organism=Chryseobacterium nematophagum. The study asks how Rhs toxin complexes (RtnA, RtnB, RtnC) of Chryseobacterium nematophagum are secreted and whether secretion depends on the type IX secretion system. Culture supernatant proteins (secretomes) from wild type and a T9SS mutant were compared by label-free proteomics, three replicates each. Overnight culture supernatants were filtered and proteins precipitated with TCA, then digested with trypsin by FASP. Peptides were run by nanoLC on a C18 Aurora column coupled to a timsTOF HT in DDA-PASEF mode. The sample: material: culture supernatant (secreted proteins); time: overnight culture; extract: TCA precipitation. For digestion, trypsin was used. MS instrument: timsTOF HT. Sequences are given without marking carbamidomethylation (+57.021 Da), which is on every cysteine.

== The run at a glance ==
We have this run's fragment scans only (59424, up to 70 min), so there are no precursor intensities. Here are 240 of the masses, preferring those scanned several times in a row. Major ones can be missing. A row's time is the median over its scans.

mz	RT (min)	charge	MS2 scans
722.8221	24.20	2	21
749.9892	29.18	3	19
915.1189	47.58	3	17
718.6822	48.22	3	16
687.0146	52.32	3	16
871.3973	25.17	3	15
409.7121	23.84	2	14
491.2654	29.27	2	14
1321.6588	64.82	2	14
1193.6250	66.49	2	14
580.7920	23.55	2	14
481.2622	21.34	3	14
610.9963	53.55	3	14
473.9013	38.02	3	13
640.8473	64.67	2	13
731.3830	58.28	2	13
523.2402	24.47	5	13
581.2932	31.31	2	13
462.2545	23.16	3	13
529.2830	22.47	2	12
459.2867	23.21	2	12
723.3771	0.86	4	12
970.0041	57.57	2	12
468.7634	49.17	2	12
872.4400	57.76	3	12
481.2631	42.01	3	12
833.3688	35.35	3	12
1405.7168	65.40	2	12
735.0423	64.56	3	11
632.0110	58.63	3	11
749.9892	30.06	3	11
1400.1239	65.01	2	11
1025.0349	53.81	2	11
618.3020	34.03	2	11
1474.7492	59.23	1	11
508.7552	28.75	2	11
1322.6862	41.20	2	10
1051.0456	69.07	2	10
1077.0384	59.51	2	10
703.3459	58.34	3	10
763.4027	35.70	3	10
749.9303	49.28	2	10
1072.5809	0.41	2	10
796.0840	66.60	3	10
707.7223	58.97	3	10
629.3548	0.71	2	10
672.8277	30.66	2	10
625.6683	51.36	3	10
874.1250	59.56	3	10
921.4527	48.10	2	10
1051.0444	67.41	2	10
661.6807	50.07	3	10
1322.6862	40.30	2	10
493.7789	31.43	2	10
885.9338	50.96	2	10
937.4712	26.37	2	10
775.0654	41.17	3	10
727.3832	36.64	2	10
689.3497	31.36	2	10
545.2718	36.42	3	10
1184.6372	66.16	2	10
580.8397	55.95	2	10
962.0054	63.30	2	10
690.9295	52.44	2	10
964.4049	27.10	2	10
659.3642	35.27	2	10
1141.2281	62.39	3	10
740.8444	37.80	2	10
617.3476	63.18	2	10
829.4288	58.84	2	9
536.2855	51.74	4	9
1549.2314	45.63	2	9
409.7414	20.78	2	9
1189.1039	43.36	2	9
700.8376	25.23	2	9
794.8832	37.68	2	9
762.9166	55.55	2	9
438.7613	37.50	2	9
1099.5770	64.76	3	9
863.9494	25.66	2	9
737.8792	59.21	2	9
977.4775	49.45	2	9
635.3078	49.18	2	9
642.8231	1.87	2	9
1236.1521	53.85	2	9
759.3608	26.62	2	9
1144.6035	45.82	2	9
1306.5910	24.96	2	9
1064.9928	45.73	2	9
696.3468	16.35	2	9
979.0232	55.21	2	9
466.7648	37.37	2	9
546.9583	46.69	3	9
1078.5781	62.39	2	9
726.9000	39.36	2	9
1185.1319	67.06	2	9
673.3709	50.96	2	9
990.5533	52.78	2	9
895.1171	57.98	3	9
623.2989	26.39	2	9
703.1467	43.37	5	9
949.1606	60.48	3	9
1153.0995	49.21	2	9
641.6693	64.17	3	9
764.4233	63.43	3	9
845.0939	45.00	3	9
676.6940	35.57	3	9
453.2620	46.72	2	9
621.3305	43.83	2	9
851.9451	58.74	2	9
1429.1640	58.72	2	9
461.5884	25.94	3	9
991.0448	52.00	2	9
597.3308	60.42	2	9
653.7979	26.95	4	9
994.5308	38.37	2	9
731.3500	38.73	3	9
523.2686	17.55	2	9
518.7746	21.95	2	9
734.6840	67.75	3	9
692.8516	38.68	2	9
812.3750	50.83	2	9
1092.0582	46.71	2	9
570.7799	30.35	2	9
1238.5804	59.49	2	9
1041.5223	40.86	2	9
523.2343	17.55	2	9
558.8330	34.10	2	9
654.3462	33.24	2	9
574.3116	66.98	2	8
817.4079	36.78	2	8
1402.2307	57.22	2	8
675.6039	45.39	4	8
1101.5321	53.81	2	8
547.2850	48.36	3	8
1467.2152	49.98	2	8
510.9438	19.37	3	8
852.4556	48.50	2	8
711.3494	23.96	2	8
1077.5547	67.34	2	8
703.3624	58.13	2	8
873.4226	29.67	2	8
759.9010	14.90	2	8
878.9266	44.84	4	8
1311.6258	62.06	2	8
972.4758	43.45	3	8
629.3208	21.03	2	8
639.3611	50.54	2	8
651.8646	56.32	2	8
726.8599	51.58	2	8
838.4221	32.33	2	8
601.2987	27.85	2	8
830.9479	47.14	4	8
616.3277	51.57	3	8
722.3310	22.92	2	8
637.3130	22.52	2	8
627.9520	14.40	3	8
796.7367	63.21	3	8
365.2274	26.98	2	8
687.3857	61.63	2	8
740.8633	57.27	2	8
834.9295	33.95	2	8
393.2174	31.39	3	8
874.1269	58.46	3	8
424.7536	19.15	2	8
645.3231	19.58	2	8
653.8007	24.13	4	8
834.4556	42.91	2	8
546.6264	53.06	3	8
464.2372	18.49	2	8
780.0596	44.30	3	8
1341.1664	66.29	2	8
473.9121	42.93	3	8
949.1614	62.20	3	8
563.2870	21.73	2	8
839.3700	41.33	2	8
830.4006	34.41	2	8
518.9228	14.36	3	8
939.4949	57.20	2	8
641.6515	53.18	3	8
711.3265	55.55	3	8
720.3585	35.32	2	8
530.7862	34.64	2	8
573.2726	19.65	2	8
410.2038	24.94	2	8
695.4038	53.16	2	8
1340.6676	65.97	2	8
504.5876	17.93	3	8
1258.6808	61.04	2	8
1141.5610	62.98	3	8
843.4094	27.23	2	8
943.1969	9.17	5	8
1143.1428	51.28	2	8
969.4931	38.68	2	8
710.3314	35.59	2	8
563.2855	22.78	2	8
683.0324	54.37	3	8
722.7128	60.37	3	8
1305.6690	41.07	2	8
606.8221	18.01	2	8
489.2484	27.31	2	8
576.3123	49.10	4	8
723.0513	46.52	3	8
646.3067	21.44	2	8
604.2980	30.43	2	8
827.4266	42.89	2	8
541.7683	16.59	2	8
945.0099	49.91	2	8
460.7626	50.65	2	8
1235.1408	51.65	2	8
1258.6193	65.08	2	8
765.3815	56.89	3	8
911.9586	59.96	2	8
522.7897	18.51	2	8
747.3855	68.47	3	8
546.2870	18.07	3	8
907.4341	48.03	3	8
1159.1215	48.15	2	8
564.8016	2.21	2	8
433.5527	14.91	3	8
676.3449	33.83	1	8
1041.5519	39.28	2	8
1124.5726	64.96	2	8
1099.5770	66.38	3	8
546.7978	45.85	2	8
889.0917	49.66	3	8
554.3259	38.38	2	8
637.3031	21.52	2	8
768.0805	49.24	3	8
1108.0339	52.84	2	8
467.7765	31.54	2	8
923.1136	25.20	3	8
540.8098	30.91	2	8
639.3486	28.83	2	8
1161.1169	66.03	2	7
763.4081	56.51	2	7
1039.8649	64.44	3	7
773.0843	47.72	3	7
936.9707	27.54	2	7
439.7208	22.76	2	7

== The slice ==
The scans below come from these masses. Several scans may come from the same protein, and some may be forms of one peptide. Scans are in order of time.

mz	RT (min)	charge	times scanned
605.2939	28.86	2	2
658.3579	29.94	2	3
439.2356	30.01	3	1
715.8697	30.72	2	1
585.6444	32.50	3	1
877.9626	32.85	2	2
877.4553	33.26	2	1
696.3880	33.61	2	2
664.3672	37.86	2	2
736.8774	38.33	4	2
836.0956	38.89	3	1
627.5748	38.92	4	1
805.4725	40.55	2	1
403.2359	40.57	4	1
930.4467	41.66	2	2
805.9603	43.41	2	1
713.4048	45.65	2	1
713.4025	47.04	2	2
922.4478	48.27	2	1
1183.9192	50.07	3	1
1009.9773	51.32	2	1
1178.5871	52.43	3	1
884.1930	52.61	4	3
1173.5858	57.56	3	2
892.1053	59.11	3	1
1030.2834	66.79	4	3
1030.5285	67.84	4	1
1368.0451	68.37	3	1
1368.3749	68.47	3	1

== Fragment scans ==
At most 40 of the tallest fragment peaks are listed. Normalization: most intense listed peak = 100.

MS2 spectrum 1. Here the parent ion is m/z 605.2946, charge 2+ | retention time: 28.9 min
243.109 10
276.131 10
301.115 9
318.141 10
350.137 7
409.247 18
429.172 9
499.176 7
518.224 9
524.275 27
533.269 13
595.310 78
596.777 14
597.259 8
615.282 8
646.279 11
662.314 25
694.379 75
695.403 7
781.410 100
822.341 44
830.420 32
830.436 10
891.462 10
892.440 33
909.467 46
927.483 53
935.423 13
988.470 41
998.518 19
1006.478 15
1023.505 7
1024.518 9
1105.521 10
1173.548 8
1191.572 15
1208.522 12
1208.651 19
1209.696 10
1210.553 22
Top candidate: DANQSVADYVK (prob. 99%)
Fragment assignments: NQ internal = 243.11; b3 = 301.12; ADY internal = 350.14; y3 = 409.25; b4 = 429.17; b5-NH3 = 499.18; y4 = 524.28; y5 = 595.31; precursor-NH3^2 = 596.78; b6-H2O = 597.26; b6 = 615.28; y6 = 694.38; y7 = 781.41; y8-H2O = 891.46; y8-NH3 = 892.44; y8 = 909.47; y9-NH3 = 1006.48; y9 = 1023.51

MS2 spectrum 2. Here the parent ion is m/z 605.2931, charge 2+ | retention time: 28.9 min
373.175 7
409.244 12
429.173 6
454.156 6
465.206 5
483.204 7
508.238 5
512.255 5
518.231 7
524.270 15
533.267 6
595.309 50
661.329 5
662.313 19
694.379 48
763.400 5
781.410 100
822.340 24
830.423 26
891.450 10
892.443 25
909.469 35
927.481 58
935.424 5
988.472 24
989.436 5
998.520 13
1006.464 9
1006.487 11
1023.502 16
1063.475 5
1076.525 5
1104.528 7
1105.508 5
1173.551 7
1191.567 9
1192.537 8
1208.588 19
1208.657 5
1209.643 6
Same precursor as scan 1 and at about the same time. Recurring here: that scan's b4, y3, y4, y5, y6, y7, y8 and y9.
Top candidate: DANQSVADYVK (prob. 99%)
Fragment assignments: SVAD internal = 373.18; y3 = 409.24; b4 = 429.17; y9^2 = 512.26; y4 = 524.27; y5 = 595.31; y6 = 694.38; y7-H2O = 763.40; y7 = 781.41; y8-H2O = 891.45; y8-NH3 = 892.44; y8 = 909.47; y9-NH3 = 1006.49; y9 = 1023.50; b10 = 1063.48; y10-H2O = 1076.53

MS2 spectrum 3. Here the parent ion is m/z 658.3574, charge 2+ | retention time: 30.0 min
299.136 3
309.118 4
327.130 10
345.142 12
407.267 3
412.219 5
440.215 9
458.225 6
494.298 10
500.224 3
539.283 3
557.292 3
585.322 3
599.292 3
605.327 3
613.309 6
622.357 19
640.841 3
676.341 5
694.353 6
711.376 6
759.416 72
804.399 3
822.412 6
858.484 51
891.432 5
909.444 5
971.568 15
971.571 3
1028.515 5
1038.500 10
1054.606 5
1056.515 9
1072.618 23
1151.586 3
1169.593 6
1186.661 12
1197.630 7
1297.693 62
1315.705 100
Top candidate: ENTLVHQSFIK (prob. 99%)
Fragment assignments: b3-H2O = 327.13; b3 = 345.14; y3 = 407.27; b4-H2O = 440.22; b4 = 458.23; y4 = 494.30; HQSF internal = 500.22; b5-H2O = 539.28; b5 = 557.29; y10-NH3^2 = 585.32; y5-NH3 = 605.33; y5 = 622.36; b6-H2O = 676.34; b6 = 694.35; y6 = 759.42; b7-H2O = 804.40; b7 = 822.41; y7 = 858.48; b8-H2O = 891.43; b8 = 909.44; y8 = 971.57; a9 = 1028.52; b9-H2O = 1038.50; y9-H2O = 1054.61; b9 = 1056.52; y9 = 1072.62; b10-H2O = 1151.59; b10 = 1169.59; y10 = 1186.66; precursor = 1315.71

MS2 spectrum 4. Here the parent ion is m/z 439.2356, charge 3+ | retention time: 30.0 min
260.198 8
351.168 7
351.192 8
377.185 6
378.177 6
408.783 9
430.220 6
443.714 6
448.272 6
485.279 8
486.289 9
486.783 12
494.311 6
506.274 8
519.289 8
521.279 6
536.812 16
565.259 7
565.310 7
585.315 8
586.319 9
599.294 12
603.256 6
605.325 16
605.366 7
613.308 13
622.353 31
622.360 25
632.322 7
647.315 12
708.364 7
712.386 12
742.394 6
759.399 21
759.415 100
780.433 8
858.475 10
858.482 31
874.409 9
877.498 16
The same neutral mass as scan 3, in a different charge state and at about the same time. The peaks in common include scan 3's y5, y6 and y7.
Top candidate: ENTLVHQSFIK (prob. 90%)
Fragment assignments: y2 = 260.20; y8^2 = 486.29; y9^2 = 536.81; y10-NH3^2 = 585.32; y5-NH3 = 605.33; y5 = 622.35; y6-NH3 = 742.39; y6 = 759.42; y7 = 858.48

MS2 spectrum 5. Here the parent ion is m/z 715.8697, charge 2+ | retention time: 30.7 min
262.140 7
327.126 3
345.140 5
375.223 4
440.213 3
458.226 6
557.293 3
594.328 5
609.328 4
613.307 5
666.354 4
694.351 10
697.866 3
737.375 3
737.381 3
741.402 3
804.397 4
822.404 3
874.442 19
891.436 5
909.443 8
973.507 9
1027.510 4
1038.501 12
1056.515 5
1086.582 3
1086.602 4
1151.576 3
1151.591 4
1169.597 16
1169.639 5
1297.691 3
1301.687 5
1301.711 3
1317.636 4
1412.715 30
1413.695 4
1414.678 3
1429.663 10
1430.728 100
Compared with scan 3, the neutral mass is about 115.02 Da heavier. The peaks in common include scan 3's b3, b4, b5, b6, b7, b8, b9 and b10. Shifted by that mass: scan 3's y4 to 609.33 (y5 here), y5 to 737.38 (y6 here), y6 to 874.44 (y7 here), y7 to 973.51 (y8 here), y8 to 1086.60 (y9 here).
Top candidate: ENTLVHQSFIKD (prob. 99%)
Fragment assignments: y2 = 262.14; b3-H2O = 327.13; b3 = 345.14; y3 = 375.22; b4-H2O = 440.21; b4 = 458.23; b5 = 557.29; y10^2 = 594.33; y5 = 609.33; a6 = 666.35; b6 = 694.35; y6 = 737.38; b7-H2O = 804.40; b7 = 822.40; y7 = 874.44; b8-H2O = 891.44; b8 = 909.44; y8 = 973.51; b9-H2O = 1038.50; b9 = 1056.52; y9 = 1086.60; b10-H2O = 1151.59; b10 = 1169.60; y10-H2O = 1169.64; b11 = 1297.69; y11 = 1301.69; precursor = 1430.73

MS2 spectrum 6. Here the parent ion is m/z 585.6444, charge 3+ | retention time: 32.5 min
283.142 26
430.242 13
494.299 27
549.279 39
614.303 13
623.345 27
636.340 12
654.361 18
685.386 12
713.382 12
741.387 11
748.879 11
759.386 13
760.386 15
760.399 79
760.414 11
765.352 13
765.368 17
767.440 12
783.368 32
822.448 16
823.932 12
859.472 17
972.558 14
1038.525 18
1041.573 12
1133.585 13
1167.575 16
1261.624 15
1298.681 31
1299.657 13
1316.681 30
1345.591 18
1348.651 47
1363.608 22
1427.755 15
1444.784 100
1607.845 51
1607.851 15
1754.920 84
Relative to scan 3, the neutral mass is about 439.21 Da heavier. Recurring here: that scan's y4. Shifted by that mass: scan 3's b7 to 1261.62 (b10 here), b8 to 1348.65 (b11 here).
Top candidate: FYKENTLVHQ[Deamidated]SFIK (prob. 99%)
Fragment assignments: a2 = 283.14; y7^2 = 430.24; y4 = 494.30; y5 = 623.35; y6 = 760.40; b6-H2O = 765.35; b6 = 783.37; y7 = 859.47; y8 = 972.56; b10 = 1261.62; y11-H2O = 1298.68; y11-NH3 = 1299.66; y11 = 1316.68; b11 = 1348.65; y12-NH3 = 1427.76; y12 = 1444.78; y13 = 1607.85; precursor = 1754.92

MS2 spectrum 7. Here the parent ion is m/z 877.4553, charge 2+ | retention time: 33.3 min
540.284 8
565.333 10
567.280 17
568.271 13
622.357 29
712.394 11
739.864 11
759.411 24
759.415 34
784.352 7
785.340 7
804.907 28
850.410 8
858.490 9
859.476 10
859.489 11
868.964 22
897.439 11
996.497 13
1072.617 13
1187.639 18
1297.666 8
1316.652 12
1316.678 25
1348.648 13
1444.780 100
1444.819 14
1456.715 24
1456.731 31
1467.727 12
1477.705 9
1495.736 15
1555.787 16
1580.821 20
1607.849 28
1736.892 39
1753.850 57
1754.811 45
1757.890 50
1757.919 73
Against scan 3, the neutral mass is about 438.20 Da heavier. The peaks in common include scan 3's y5, y6, y7 and y9.
Top candidate: FYKENTLVHQSFIK (prob. 90%)
Fragment assignments: a4 = 540.28; b4 = 568.27; y5 = 622.36; y6 = 759.42; y7 = 858.49; precursor-NH3^2 = 868.96; y9 = 1072.62; y11-H2O = 1297.67; b12-NH3 = 1477.71; b13 = 1607.85

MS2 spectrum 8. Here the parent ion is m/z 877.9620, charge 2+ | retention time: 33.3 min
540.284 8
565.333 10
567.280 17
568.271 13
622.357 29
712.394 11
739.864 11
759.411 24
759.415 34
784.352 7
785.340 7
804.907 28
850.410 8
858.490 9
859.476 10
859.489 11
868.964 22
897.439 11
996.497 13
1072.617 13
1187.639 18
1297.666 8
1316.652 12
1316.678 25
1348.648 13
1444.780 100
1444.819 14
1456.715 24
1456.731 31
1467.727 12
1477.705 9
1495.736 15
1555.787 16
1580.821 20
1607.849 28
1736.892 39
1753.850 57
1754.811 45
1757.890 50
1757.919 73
Same neutral mass as scan 6, in a different charge state. A modification may sit on another residue here, which would move the fragments between the two sites. Recurring here: that scan's b11, y11, y12 and y13.
Top candidate: FYKEN[Deamidated]TLVHQSFIK (prob. 99%)
Fragment assignments: a4 = 540.28; b9^2 = 567.28; b4 = 568.27; y5 = 622.36; b12-NH3^2 = 739.86; y6 = 759.42; b6 = 784.35; b13^2 = 804.91; y7 = 858.49; precursor-H2O^2 = 868.96; b7 = 897.44; b8 = 996.50; y9 = 1072.62; y10 = 1187.64; y11 = 1316.68; b11 = 1348.65; y12 = 1444.78; a12 = 1467.73; b12-H2O = 1477.71; b12 = 1495.74; y13 = 1607.85

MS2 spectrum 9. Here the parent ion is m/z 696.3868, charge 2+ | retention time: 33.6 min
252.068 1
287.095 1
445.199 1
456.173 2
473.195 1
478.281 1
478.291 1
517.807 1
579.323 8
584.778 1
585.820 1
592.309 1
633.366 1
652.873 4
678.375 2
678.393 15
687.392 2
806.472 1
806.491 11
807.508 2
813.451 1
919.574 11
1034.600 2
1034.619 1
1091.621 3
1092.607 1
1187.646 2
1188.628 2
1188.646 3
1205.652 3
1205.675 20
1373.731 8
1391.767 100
Top candidate: SVNGDLKVTGFVR (prob. 99%)
Fragment assignments: b5-NH3 = 456.17; b5 = 473.20; y4 = 478.28; y9^2 = 517.81; y5 = 579.32; y12^2 = 652.87; y6 = 678.39; precursor-H2O^2 = 687.39; y7 = 806.49; b8 = 813.45; y8 = 919.57; y9 = 1034.60; y10 = 1091.62; y11-H2O = 1187.65; y11-NH3 = 1188.65; y11 = 1205.68; precursor = 1391.77

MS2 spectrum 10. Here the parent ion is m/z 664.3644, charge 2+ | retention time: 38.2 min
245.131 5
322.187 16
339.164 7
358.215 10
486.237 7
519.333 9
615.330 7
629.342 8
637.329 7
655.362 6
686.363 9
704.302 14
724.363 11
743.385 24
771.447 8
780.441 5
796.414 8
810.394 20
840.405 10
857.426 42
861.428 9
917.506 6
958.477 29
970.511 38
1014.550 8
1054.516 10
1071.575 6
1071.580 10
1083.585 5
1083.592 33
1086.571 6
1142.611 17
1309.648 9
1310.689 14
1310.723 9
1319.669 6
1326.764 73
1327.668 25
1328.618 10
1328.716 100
Top candidate: LMLLNGGPHFTK (prob. 99%)
Fragment assignments: b2 = 245.13; b3 = 358.22; y5 = 629.34; precursor-H2O^2 = 655.36; y6 = 686.36; y7 = 743.39; y8-NH3 = 840.41; y8 = 857.43; y9 = 970.51; y10 = 1083.59

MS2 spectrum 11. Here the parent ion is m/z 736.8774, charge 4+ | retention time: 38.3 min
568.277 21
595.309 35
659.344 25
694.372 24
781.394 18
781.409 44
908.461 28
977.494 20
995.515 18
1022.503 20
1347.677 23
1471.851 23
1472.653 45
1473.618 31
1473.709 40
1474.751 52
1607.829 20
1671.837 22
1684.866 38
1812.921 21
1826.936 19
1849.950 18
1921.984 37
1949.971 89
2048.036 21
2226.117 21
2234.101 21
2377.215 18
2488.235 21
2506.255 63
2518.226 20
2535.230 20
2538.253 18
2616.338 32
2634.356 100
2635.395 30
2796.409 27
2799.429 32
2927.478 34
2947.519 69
Relative to scan 7, the neutral mass is about 1190.58 Da heavier. The peaks in common include scan 7's b4 and b13. Moved by the same mass: that scan's y5 to 1812.92 (y16 here), y6 to 1949.97 (y17 here).
Top candidate: FYKENTLVHQSFIKDANQSVADYVK (prob. 99%)
Fragment assignments: b4 = 568.28; y5 = 595.31; y23^4 = 659.34; y6 = 694.37; y7 = 781.41; b8 = 995.52; b11 = 1347.68; b13 = 1607.83; y15 = 1684.87; y16 = 1812.92; b16 = 1921.98; y17 = 1949.97; b19-NH3 = 2234.10; y21 = 2377.22; y22-H2O = 2488.24; y22 = 2506.26; b22-H2O = 2518.23; y23-H2O = 2616.34; y23 = 2634.36

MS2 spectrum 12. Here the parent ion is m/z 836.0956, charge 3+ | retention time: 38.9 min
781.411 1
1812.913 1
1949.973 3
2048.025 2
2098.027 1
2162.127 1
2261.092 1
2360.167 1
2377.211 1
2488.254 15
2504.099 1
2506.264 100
Against scan 11, this peptide measures about 438.22 Da lighter. Shared peaks include scan 11's y7, y17 and y21.
Top candidate: ENTLVHQSFIKDANQSVADYVK (prob. 90%)
Fragment assignments: y7 = 781.41; y17 = 1949.97; b19 = 2098.03; y19 = 2162.13; b20 = 2261.09; b21 = 2360.17; y21 = 2377.21; precursor = 2506.26

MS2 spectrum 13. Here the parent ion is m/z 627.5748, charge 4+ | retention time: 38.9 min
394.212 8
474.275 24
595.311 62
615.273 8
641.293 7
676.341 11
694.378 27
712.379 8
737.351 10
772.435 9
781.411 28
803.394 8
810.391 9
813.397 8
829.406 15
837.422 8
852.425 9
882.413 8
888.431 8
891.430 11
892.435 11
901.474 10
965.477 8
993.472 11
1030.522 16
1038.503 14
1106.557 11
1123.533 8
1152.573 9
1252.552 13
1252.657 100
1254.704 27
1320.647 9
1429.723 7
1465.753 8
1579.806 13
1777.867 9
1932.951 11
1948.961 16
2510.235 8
Top candidate: ENTLVHQSFIKDANQSVADYVK at M+1 (prob. 55%)
Fragment assignments: y5 = 595.31; b6-H2O = 676.34; y6 = 694.38; y7 = 781.41; b8-H2O = 891.43; y8-NH3 = 892.44; b9-H2O = 1038.50; b10-NH3 = 1152.57; y12-NH3 = 1320.65; b13-H2O = 1465.75; b14-H2O = 1579.81; y17-NH3 = 1932.95

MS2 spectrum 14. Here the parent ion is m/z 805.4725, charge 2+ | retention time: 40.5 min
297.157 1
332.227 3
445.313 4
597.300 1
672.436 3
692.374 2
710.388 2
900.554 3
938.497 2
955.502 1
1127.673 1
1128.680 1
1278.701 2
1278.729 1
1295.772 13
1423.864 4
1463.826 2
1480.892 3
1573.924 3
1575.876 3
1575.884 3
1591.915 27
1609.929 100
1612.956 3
Top candidate: EGKPANIIDNILKGK (prob. 99%)
Fragment assignments: b3-H2O = 297.16; y3 = 332.23; y4 = 445.31; b6 = 597.30; y6 = 672.44; b7-H2O = 692.37; b7 = 710.39; y8 = 900.55; b9 = 938.50; y10 = 1127.67; y10 13C = 1128.68; b12 = 1278.70; y12-NH3 = 1278.73; y12 = 1295.77; y13 = 1423.86; b14 = 1463.83; y14 = 1480.89; precursor = 1609.93

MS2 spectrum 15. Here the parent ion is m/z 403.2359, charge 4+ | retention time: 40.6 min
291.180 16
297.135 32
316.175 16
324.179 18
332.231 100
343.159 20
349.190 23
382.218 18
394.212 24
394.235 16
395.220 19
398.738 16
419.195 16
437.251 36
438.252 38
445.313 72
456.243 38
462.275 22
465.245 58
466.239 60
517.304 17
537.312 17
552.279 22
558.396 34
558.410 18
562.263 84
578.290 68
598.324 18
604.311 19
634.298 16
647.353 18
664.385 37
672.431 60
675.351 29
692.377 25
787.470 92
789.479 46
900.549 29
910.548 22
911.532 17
Same neutral mass as scan 14, in a different charge state and at about the same time. The peaks in common include that scan's y3, y4, y6 and y8.
Top candidate: EGKPANIIDNILKGK (prob. 90%)
Fragment assignments: y3 = 332.23; IDN internal = 343.16; b4-H2O = 394.21; y7^2 = 394.24; precursor-H2O^4 = 398.74; y4 = 445.31; NIID internal = 456.24; b5-H2O = 465.25; precursor^3 = 537.31; y5 = 558.40; y6 = 672.43; b7-H2O = 692.38; y7 = 787.47; y8 = 900.55

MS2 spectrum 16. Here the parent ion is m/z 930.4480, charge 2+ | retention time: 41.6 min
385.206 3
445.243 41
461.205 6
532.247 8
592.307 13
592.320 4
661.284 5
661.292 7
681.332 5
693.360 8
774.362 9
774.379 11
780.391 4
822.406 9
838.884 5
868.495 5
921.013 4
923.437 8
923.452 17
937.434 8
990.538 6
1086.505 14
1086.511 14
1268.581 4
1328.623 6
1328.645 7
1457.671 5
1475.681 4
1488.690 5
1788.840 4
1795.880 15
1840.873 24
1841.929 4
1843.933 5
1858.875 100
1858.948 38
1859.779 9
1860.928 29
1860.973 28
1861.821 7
Top candidate: ALEAM[Oxidation]ELYTETFPNSK (prob. 99%)
Fragment assignments: b4 = 385.21; y4 = 445.24; LEAM[Oxidation] internal = 461.21; b5 = 532.25; y5 = 592.31; b6 = 661.28; y6 = 693.36; b7 = 774.36; y7 = 822.41; y8 = 923.45; b8 = 937.43; y9 = 1086.51; b11 = 1268.58; y11 = 1328.65; y12-H2O = 1457.67; y12 = 1475.68; y15 = 1788.84

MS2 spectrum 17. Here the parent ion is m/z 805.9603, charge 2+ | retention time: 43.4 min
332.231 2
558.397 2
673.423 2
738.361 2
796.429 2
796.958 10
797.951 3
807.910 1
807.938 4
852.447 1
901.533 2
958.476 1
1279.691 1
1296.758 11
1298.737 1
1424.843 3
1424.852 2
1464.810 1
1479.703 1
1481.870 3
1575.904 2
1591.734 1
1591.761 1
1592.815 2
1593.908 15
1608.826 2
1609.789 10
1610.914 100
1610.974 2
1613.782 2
Relative to scan 14, this peptide measures about 0.98 Da heavier. The peaks in common include that scan's y3. Moved by the same mass: that scan's b12 to 1279.69, b14 to 1464.81, y6 to 673.42, y8 to 901.53, y12 to 1296.76.
Top candidate: EGKPANIIDN[Deamidated]ILKGK (prob. 99%)
Fragment assignments: y3 = 332.23; y5 = 558.40; y6 = 673.42; precursor-H2O^2 = 796.96; y8 = 901.53; b12 = 1279.69; y12 = 1296.76; y13 = 1424.84; b14 = 1464.81; y14 = 1481.87; precursor = 1610.91

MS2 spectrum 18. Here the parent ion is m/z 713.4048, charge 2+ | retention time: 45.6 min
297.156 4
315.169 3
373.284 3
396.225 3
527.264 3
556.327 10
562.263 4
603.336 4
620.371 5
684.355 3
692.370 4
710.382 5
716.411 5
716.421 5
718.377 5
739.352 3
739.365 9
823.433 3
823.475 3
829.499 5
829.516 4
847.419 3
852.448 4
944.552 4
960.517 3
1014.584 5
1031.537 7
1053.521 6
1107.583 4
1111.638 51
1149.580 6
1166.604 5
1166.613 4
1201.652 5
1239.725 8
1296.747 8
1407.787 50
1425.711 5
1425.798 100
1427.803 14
Relative to scan 17, the neutral mass is about 185.11 Da lighter. Shifted by that mass: scan 17's y5 to 373.28 (y3 here), y8 to 716.42 (y6 here), y12 to 1111.64 (y10 here), y13 to 1239.73 (y11 here), y14 to 1296.75 (y12 here).
Top candidate: EGKPANIIDN[Deamidated]ILK (prob. 98%)
Fragment assignments: b3-H2O = 297.16; b3 = 315.17; y3 = 373.28; PANI internal = 396.23; b10^2 = 527.26; y10^2 = 556.33; y5 = 603.34; y11^2 = 620.37; b7-H2O = 692.37; b7 = 710.38; y6 = 716.42; b8 = 823.48; y7 = 829.50; y9 = 1014.58; b10 = 1053.52; y10 = 1111.64; b11-NH3 = 1149.58; b11 = 1166.60; y11 = 1239.73; y12 = 1296.75; precursor = 1425.80

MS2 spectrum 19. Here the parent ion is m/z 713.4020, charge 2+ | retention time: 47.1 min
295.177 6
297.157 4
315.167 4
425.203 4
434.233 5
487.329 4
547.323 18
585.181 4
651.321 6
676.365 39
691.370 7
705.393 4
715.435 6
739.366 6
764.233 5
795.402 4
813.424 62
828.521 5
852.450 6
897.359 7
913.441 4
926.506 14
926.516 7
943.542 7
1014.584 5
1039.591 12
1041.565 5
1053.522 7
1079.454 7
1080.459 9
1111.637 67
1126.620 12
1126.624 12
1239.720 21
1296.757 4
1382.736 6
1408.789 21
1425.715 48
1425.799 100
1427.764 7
Same precursor as scan 18. A modification may sit on another residue here, which would move the fragments between the two sites. Shared peaks include that scan's b3, b10, y9, y10 and y12.
Top candidate: EGKPAN[Deamidated]IIDNILK (prob. 99%)
Fragment assignments: b3-H2O = 297.16; b3 = 315.17; y4 = 487.33; y10-H2O^2 = 547.32; y6 = 715.44; y7 = 828.52; y8-NH3 = 926.52; y8 = 943.54; y9 = 1014.58; b10 = 1053.52; y10 = 1111.64; y12 = 1296.76; precursor = 1425.80

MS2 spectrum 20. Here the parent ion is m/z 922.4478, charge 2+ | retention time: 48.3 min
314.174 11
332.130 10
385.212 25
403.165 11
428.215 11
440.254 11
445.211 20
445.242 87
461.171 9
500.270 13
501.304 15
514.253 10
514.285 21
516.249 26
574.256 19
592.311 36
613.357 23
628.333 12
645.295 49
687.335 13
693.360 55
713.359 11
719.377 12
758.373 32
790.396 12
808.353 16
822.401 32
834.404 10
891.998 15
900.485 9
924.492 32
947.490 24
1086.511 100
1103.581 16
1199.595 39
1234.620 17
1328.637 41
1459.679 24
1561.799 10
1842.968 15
Compared with scan 16, this peptide measures about 16.00 Da lighter. The peaks in common include scan 16's b4, y4, y5, y6, y7, y9 and y11. Moved by the same mass: scan 16's b5 to 516.25, b6 to 645.30, b7 to 758.37, y12 to 1459.68.
Top candidate: ALEAMELYTETFPNSK (prob. 99%)
Fragment assignments: b3 = 314.17; EAM internal = 332.13; b4 = 385.21; y4-NH3 = 428.22; LEAM internal = 445.21; y4 = 445.24; EAME internal = 461.17; b5 = 516.25; y5 = 592.31; b6 = 645.30; y6 = 693.36; b7 = 758.37; y7 = 822.40; y9 = 1086.51; y10 = 1199.60; y11 = 1328.64; y12 = 1459.68

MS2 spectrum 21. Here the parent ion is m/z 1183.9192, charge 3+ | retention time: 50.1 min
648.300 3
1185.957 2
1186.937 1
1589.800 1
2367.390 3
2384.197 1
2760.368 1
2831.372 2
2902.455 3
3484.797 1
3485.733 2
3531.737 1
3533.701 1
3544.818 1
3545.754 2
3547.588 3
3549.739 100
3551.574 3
Top candidate: SVSM[Oxidation]QVAAM[Oxidation]NPIALDETAVSQETIDKELEIER (prob. 60%)
Fragment assignments: b6 = 648.30; y13 = 1589.80; y21-H2O = 2384.20; y24 = 2760.37; y25 = 2831.37; y26 = 2902.46; precursor = 3549.74

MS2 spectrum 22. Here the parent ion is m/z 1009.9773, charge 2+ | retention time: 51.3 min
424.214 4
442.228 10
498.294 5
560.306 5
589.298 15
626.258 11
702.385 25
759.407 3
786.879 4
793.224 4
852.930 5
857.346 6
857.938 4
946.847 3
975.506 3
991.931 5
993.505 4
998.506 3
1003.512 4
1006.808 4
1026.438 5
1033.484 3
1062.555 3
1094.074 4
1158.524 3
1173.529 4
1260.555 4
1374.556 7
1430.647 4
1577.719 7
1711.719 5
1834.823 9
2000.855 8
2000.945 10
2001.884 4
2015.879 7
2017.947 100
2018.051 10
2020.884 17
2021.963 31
Top candidate: LAAGEFIGSFGLTEPNHGSD (prob. 90%)
Fragment assignments: b5-H2O = 424.21; b5 = 442.23; b6 = 589.30; y6 = 626.26; b7 = 702.39; b8 = 759.41; b10-H2O = 975.51; b10 = 993.51; y10 = 1026.44; y11 = 1173.53; y12 = 1260.56; y14 = 1430.65; y15 = 1577.72; y18 = 1834.82

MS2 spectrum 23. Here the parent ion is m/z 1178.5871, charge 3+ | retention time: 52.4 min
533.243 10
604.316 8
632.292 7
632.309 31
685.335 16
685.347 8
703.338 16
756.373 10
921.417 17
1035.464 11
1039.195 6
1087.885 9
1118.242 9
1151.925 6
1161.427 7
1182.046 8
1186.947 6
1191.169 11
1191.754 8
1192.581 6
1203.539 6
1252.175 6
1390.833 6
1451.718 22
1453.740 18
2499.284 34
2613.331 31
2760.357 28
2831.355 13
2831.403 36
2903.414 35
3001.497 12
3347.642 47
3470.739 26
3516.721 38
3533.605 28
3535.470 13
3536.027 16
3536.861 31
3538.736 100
Top candidate: SVSMQVAAM[Oxidation]NPIALDETAVSQETIDKELEIER (prob. 60%)
Fragment assignments: b5 = 533.24; a6 = 604.32; b6 = 632.31; b7-H2O = 685.34; b7 = 703.34; b8-H2O = 756.37; b9 = 921.42; b10 = 1035.46; y26^2 = 1451.72; y22 = 2499.28; y23 = 2613.33; y24 = 2760.36; y25 = 2831.40; y27 = 3001.50; y30 = 3347.64

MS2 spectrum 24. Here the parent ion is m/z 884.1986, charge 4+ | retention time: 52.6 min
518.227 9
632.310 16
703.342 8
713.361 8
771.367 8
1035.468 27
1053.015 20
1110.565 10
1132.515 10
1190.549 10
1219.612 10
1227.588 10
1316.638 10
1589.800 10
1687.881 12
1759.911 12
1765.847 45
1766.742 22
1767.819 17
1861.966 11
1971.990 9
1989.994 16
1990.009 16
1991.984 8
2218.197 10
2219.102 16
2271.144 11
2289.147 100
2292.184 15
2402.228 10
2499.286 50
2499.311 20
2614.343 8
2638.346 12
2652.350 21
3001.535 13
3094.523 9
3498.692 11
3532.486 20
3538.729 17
Top candidate: SVSMQVAAM[Oxidation]NPIALDETAVSQETIDKELEIER (prob. 90%)
Fragment assignments: b6 = 632.31; b7 = 703.34; b10 = 1035.47; y18^2 = 1053.02; b11 = 1132.52; b12-H2O = 1227.59; b13 = 1316.64; y13 = 1589.80; y15 = 1759.91; y17-H2O = 1971.99; y17 = 1989.99; y20-H2O = 2271.14; y20 = 2289.15; y21 = 2402.23; y22 = 2499.29; y27 = 3001.54

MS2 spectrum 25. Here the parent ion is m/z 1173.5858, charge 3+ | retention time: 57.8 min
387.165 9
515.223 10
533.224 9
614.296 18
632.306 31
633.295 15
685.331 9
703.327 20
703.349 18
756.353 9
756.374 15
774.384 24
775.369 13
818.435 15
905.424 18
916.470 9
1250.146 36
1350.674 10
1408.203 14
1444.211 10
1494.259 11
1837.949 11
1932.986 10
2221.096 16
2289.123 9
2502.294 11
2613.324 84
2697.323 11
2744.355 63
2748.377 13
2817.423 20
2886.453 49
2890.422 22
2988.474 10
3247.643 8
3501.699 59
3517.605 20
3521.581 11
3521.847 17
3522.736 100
Top candidate: SVSMQVAAMNPIALDETAVSQETIDKELEIER at M+1 (prob. 60%)
Fragment assignments: b4-H2O = 387.17; b5-H2O = 515.22; b6-H2O = 614.30; b6 = 632.31; b7-H2O = 685.33; b7 = 703.35; b8-H2O = 756.37; b8 = 774.38; b9 = 905.42; y22^2 = 1250.15; y25^2 = 1408.20; y20 = 2289.12; y23 = 2613.32; y24 = 2744.36; y26 = 2886.45

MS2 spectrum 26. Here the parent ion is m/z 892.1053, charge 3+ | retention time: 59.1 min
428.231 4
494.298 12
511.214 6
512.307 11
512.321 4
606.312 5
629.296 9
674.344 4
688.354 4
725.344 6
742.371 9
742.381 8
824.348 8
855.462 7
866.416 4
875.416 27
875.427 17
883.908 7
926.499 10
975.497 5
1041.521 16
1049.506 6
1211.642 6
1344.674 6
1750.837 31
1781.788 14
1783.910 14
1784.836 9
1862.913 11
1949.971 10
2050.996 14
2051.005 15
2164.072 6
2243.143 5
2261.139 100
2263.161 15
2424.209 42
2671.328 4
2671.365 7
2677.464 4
Top candidate: SYYPLTSIPDYYGIDALLSEEHK (prob. 99%)
Fragment assignments: y7^2 = 428.23; b4 = 511.21; PLTSI internal = 512.31; y11^2 = 606.31; y5 = 629.30; b6 = 725.34; y6 = 742.37; y7 = 855.46; y15-H2O^2 = 866.42; y15^2 = 875.42; y8 = 926.50; y17^2 = 975.50; y9 = 1041.52; y11 = 1211.64; y16 = 1862.91; y17 = 1949.97; y18 = 2051.00; y19 = 2164.07; y20-H2O = 2243.14; y20 = 2261.14; y21 = 2424.21

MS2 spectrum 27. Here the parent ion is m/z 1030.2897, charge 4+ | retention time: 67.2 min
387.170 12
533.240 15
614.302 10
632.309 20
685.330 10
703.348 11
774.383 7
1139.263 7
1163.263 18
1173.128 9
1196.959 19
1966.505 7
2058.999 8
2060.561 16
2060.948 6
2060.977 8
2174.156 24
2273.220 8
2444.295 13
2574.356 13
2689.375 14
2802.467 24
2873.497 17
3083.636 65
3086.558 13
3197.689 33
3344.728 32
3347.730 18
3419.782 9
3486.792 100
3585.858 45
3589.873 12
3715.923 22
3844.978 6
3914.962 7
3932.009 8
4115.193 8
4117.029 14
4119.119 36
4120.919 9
Compared with scan 24, this peptide measures about 584.36 Da heavier. The peaks in common include scan 24's b6 and b7. Moved by the same mass: scan 24's y13 to 2174.16 (y18 here), y17 to 2574.36 (y22 here), y20 to 2873.50 (y25 here), y22 to 3083.64 (y27 here), y27 to 3585.86 (y32 here).
Top candidate: SVSMQVAAM[Oxidation]NPIALDETAVSQETIDKELEIERELLTK (prob. 90%)
Fragment assignments: b4-H2O = 387.17; b5 = 533.24; b6-H2O = 614.30; b6 = 632.31; b7-H2O = 685.33; b7 = 703.35; b8 = 774.38; y30^3 = 1139.26; y35^2 = 1966.51; y18 = 2174.16; y19 = 2273.22; y22 = 2574.36; y23 = 2689.38; y24 = 2802.47; y25 = 2873.50; y27 = 3083.64; y28 = 3197.69; y29 = 3344.73; y31 = 3486.79; y32 = 3585.86; y34 = 3844.98; y35-NH3 = 3914.96; y35 = 3932.01

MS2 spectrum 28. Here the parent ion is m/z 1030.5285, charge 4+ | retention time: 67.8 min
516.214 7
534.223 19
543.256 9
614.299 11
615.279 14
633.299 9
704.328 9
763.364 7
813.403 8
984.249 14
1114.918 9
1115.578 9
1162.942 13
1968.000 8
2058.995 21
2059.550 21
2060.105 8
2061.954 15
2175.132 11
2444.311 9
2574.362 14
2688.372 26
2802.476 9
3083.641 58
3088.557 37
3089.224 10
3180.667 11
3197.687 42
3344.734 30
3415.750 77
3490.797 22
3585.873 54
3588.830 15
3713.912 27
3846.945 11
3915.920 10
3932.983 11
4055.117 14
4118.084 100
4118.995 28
Relative to scan 27, this peptide measures about 0.96 Da heavier. Shared peaks include that scan's y22, y24, y27, y28, y29 and y32. Shifted by that mass: scan 27's y35 to 3932.98.
Top candidate: SVSMQ[Deamidated]VAAM[Oxidation]NPIALDETAVSQETIDKELEIERELLTK (prob. 85%)
Fragment assignments: b5-H2O = 516.21; b5 = 534.22; b6-H2O = 615.28; b6 = 633.30; b7 = 704.33; y29^3 = 1115.58; y31^3 = 1162.94; y22 = 2574.36; y24 = 2802.48; y27 = 3083.64; y28-NH3 = 3180.67; y28 = 3197.69; y29 = 3344.73; y30 = 3415.75; y32 = 3585.87; y35-NH3 = 3915.92; y35 = 3932.98

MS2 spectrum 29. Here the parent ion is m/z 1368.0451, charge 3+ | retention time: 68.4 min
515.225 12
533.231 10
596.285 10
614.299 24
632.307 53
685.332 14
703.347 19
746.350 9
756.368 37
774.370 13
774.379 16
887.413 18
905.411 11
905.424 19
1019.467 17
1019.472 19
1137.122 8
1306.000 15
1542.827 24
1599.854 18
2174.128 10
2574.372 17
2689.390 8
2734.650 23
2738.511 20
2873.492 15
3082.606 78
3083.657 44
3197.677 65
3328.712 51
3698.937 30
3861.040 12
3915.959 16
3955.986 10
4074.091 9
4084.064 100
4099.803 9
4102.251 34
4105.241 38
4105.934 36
Against scan 27, this peptide measures about 16.02 Da lighter. Shared peaks include that scan's b7, b8, y18, y22, y23, y25, y27 and y28. Moved by the same mass: scan 27's y29 to 3328.71, y35 to 3915.96.
Top candidate: SVSMQVAAMNPIALDETAVSQETIDKELEIERELLTK (prob. 90%)
Fragment assignments: b5-H2O = 515.23; b5 = 533.23; b6-H2O = 614.30; b6 = 632.31; b7-H2O = 685.33; b7 = 703.35; b8-H2O = 756.37; b8 = 774.38; b9-H2O = 887.41; b9 = 905.42; b10 = 1019.47; y19^2 = 1137.12; y35^3 = 1306.00; y18 = 2174.13; y22 = 2574.37; y23 = 2689.39; y25 = 2873.49; y27 = 3083.66; y28 = 3197.68; y29 = 3328.71; y35 = 3915.96; b36 = 3955.99

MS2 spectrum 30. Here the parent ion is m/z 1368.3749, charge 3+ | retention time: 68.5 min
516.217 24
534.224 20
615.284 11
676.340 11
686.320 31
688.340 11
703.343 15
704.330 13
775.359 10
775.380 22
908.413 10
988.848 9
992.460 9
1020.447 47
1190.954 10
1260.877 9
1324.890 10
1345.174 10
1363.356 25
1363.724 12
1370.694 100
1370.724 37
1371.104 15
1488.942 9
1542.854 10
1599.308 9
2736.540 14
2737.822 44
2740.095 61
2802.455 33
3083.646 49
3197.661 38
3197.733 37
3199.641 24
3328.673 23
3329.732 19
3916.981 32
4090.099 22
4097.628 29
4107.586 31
Compared with scan 29, this peptide measures about 0.99 Da heavier. Recurring here: that scan's y27, y28 and y29. Shifted by that mass: that scan's b5 to 534.22, b7 to 704.33, b8 to 775.36, b10 to 1020.45, y35 to 3916.98.
Top candidate: SVSMQ[Deamidated]VAAMNPIALDETAVSQETIDKELEIERELLTK (prob. 55%)
Fragment assignments: b5-H2O = 516.22; b5 = 534.22; b6-H2O = 615.28; b7-H2O = 686.32; b7 = 704.33; b8 = 775.36; b10 = 1020.45; y23^2 = 1345.17; b30-H2O^2 = 1599.31; y24 = 2802.46; y27 = 3083.65; y28 = 3197.66; y29 = 3328.67; y35 = 3916.98

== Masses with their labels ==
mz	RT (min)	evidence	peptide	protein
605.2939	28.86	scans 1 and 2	DANQSVADYVK	tsf
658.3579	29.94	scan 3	ENTLVHQSFIK	tsf
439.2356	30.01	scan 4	ENTLVHQSFIK	tsf
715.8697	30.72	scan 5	ENTLVHQSFIKD	tsf
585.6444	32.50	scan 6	FYKENTLVHQ[Deamidated]SFIK	tsf
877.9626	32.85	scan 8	FYKEN[Deamidated]TLVHQSFIK	tsf
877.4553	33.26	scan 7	FYKENTLVHQSFIK	tsf
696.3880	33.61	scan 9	SVNGDLKVTGFVR	tsf
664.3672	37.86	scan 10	LMLLNGGPHFTK	VOC family protein (A0A3M7L7A8)
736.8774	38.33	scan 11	FYKENTLVHQSFIKDANQSVADYVK	tsf
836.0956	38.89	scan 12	ENTLVHQSFIKDANQSVADYVK	tsf
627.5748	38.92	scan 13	ENTLVHQSFIKDANQSVADYVK at M+1 (uncertain)	tsf, if the peptide is right
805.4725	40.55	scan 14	EGKPANIIDNILKGK	tsf
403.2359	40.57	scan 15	EGKPANIIDNILKGK	tsf
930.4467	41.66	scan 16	ALEAM[Oxidation]ELYTETFPNSK	VOC family protein (A0A3M7L7A8)
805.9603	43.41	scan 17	EGKPANIIDN[Deamidated]ILKGK	tsf
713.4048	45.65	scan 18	EGKPANIIDN[Deamidated]ILK	tsf
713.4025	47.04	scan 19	EGKPAN[Deamidated]IIDNILK	tsf
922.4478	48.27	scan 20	ALEAMELYTETFPNSK	VOC family protein (A0A3M7L7A8)
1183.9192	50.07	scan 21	SVSM[Oxidation]QVAAM[Oxidation]NPIALDETAVSQETIDKELEIER (uncertain)	tsf, if the peptide is right
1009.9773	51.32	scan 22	LAAGEFIGSFGLTEPNHGSD	glutaryl-CoA dehydrogenase (ETF) (A0A3M7LBK6)
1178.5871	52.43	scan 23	SVSMQVAAM[Oxidation]NPIALDETAVSQETIDKELEIER (uncertain)	tsf, if the peptide is right
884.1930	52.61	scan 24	SVSMQVAAM[Oxidation]NPIALDETAVSQETIDKELEIER	tsf
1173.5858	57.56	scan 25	SVSMQVAAMNPIALDETAVSQETIDKELEIER at M+1 (uncertain)	tsf, if the peptide is right
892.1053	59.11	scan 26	SYYPLTSIPDYYGIDALLSEEHK	glutaryl-CoA dehydrogenase (ETF) (A0A3M7LBK6)
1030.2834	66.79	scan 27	SVSMQVAAM[Oxidation]NPIALDETAVSQETIDKELEIERELLTK	tsf
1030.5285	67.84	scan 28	SVSMQ[Deamidated]VAAM[Oxidation]NPIALDETAVSQETIDKELEIERELLTK	tsf
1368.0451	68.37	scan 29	SVSMQVAAMNPIALDETAVSQETIDKELEIERELLTK	tsf
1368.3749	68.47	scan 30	SVSMQ[Deamidated]VAAMNPIALDETAVSQETIDKELEIERELLTK (uncertain)	tsf, if the peptide is right

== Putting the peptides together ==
- Scans 1, 2, 3, 4, 5, 6, 7, 8, 9, 11, 12, 14, 15, 17, 18, 19, 24, 27, 28 and 29: 11 peptides of Elongation factor Ts (tsf, A0A3M7L7Q4). These scans cover residues 178-229 and 233-270 of its 273 residues. Scans 13, 21, 23, 25 and 30 may belong here too.
- Scans 10, 16 and 20: 2 peptides of VOC family protein (D1632_12800, A0A3M7L7A8). These scans cover residues 47-58 and 138-153 of its 288 residues.
- Scans 22 and 26: 2 peptides of glutaryl-CoA dehydrogenase (ETF) (D1632_09965, A0A3M7LBK6). These scans cover residues 2-24 and 128-147 of its 392 residues.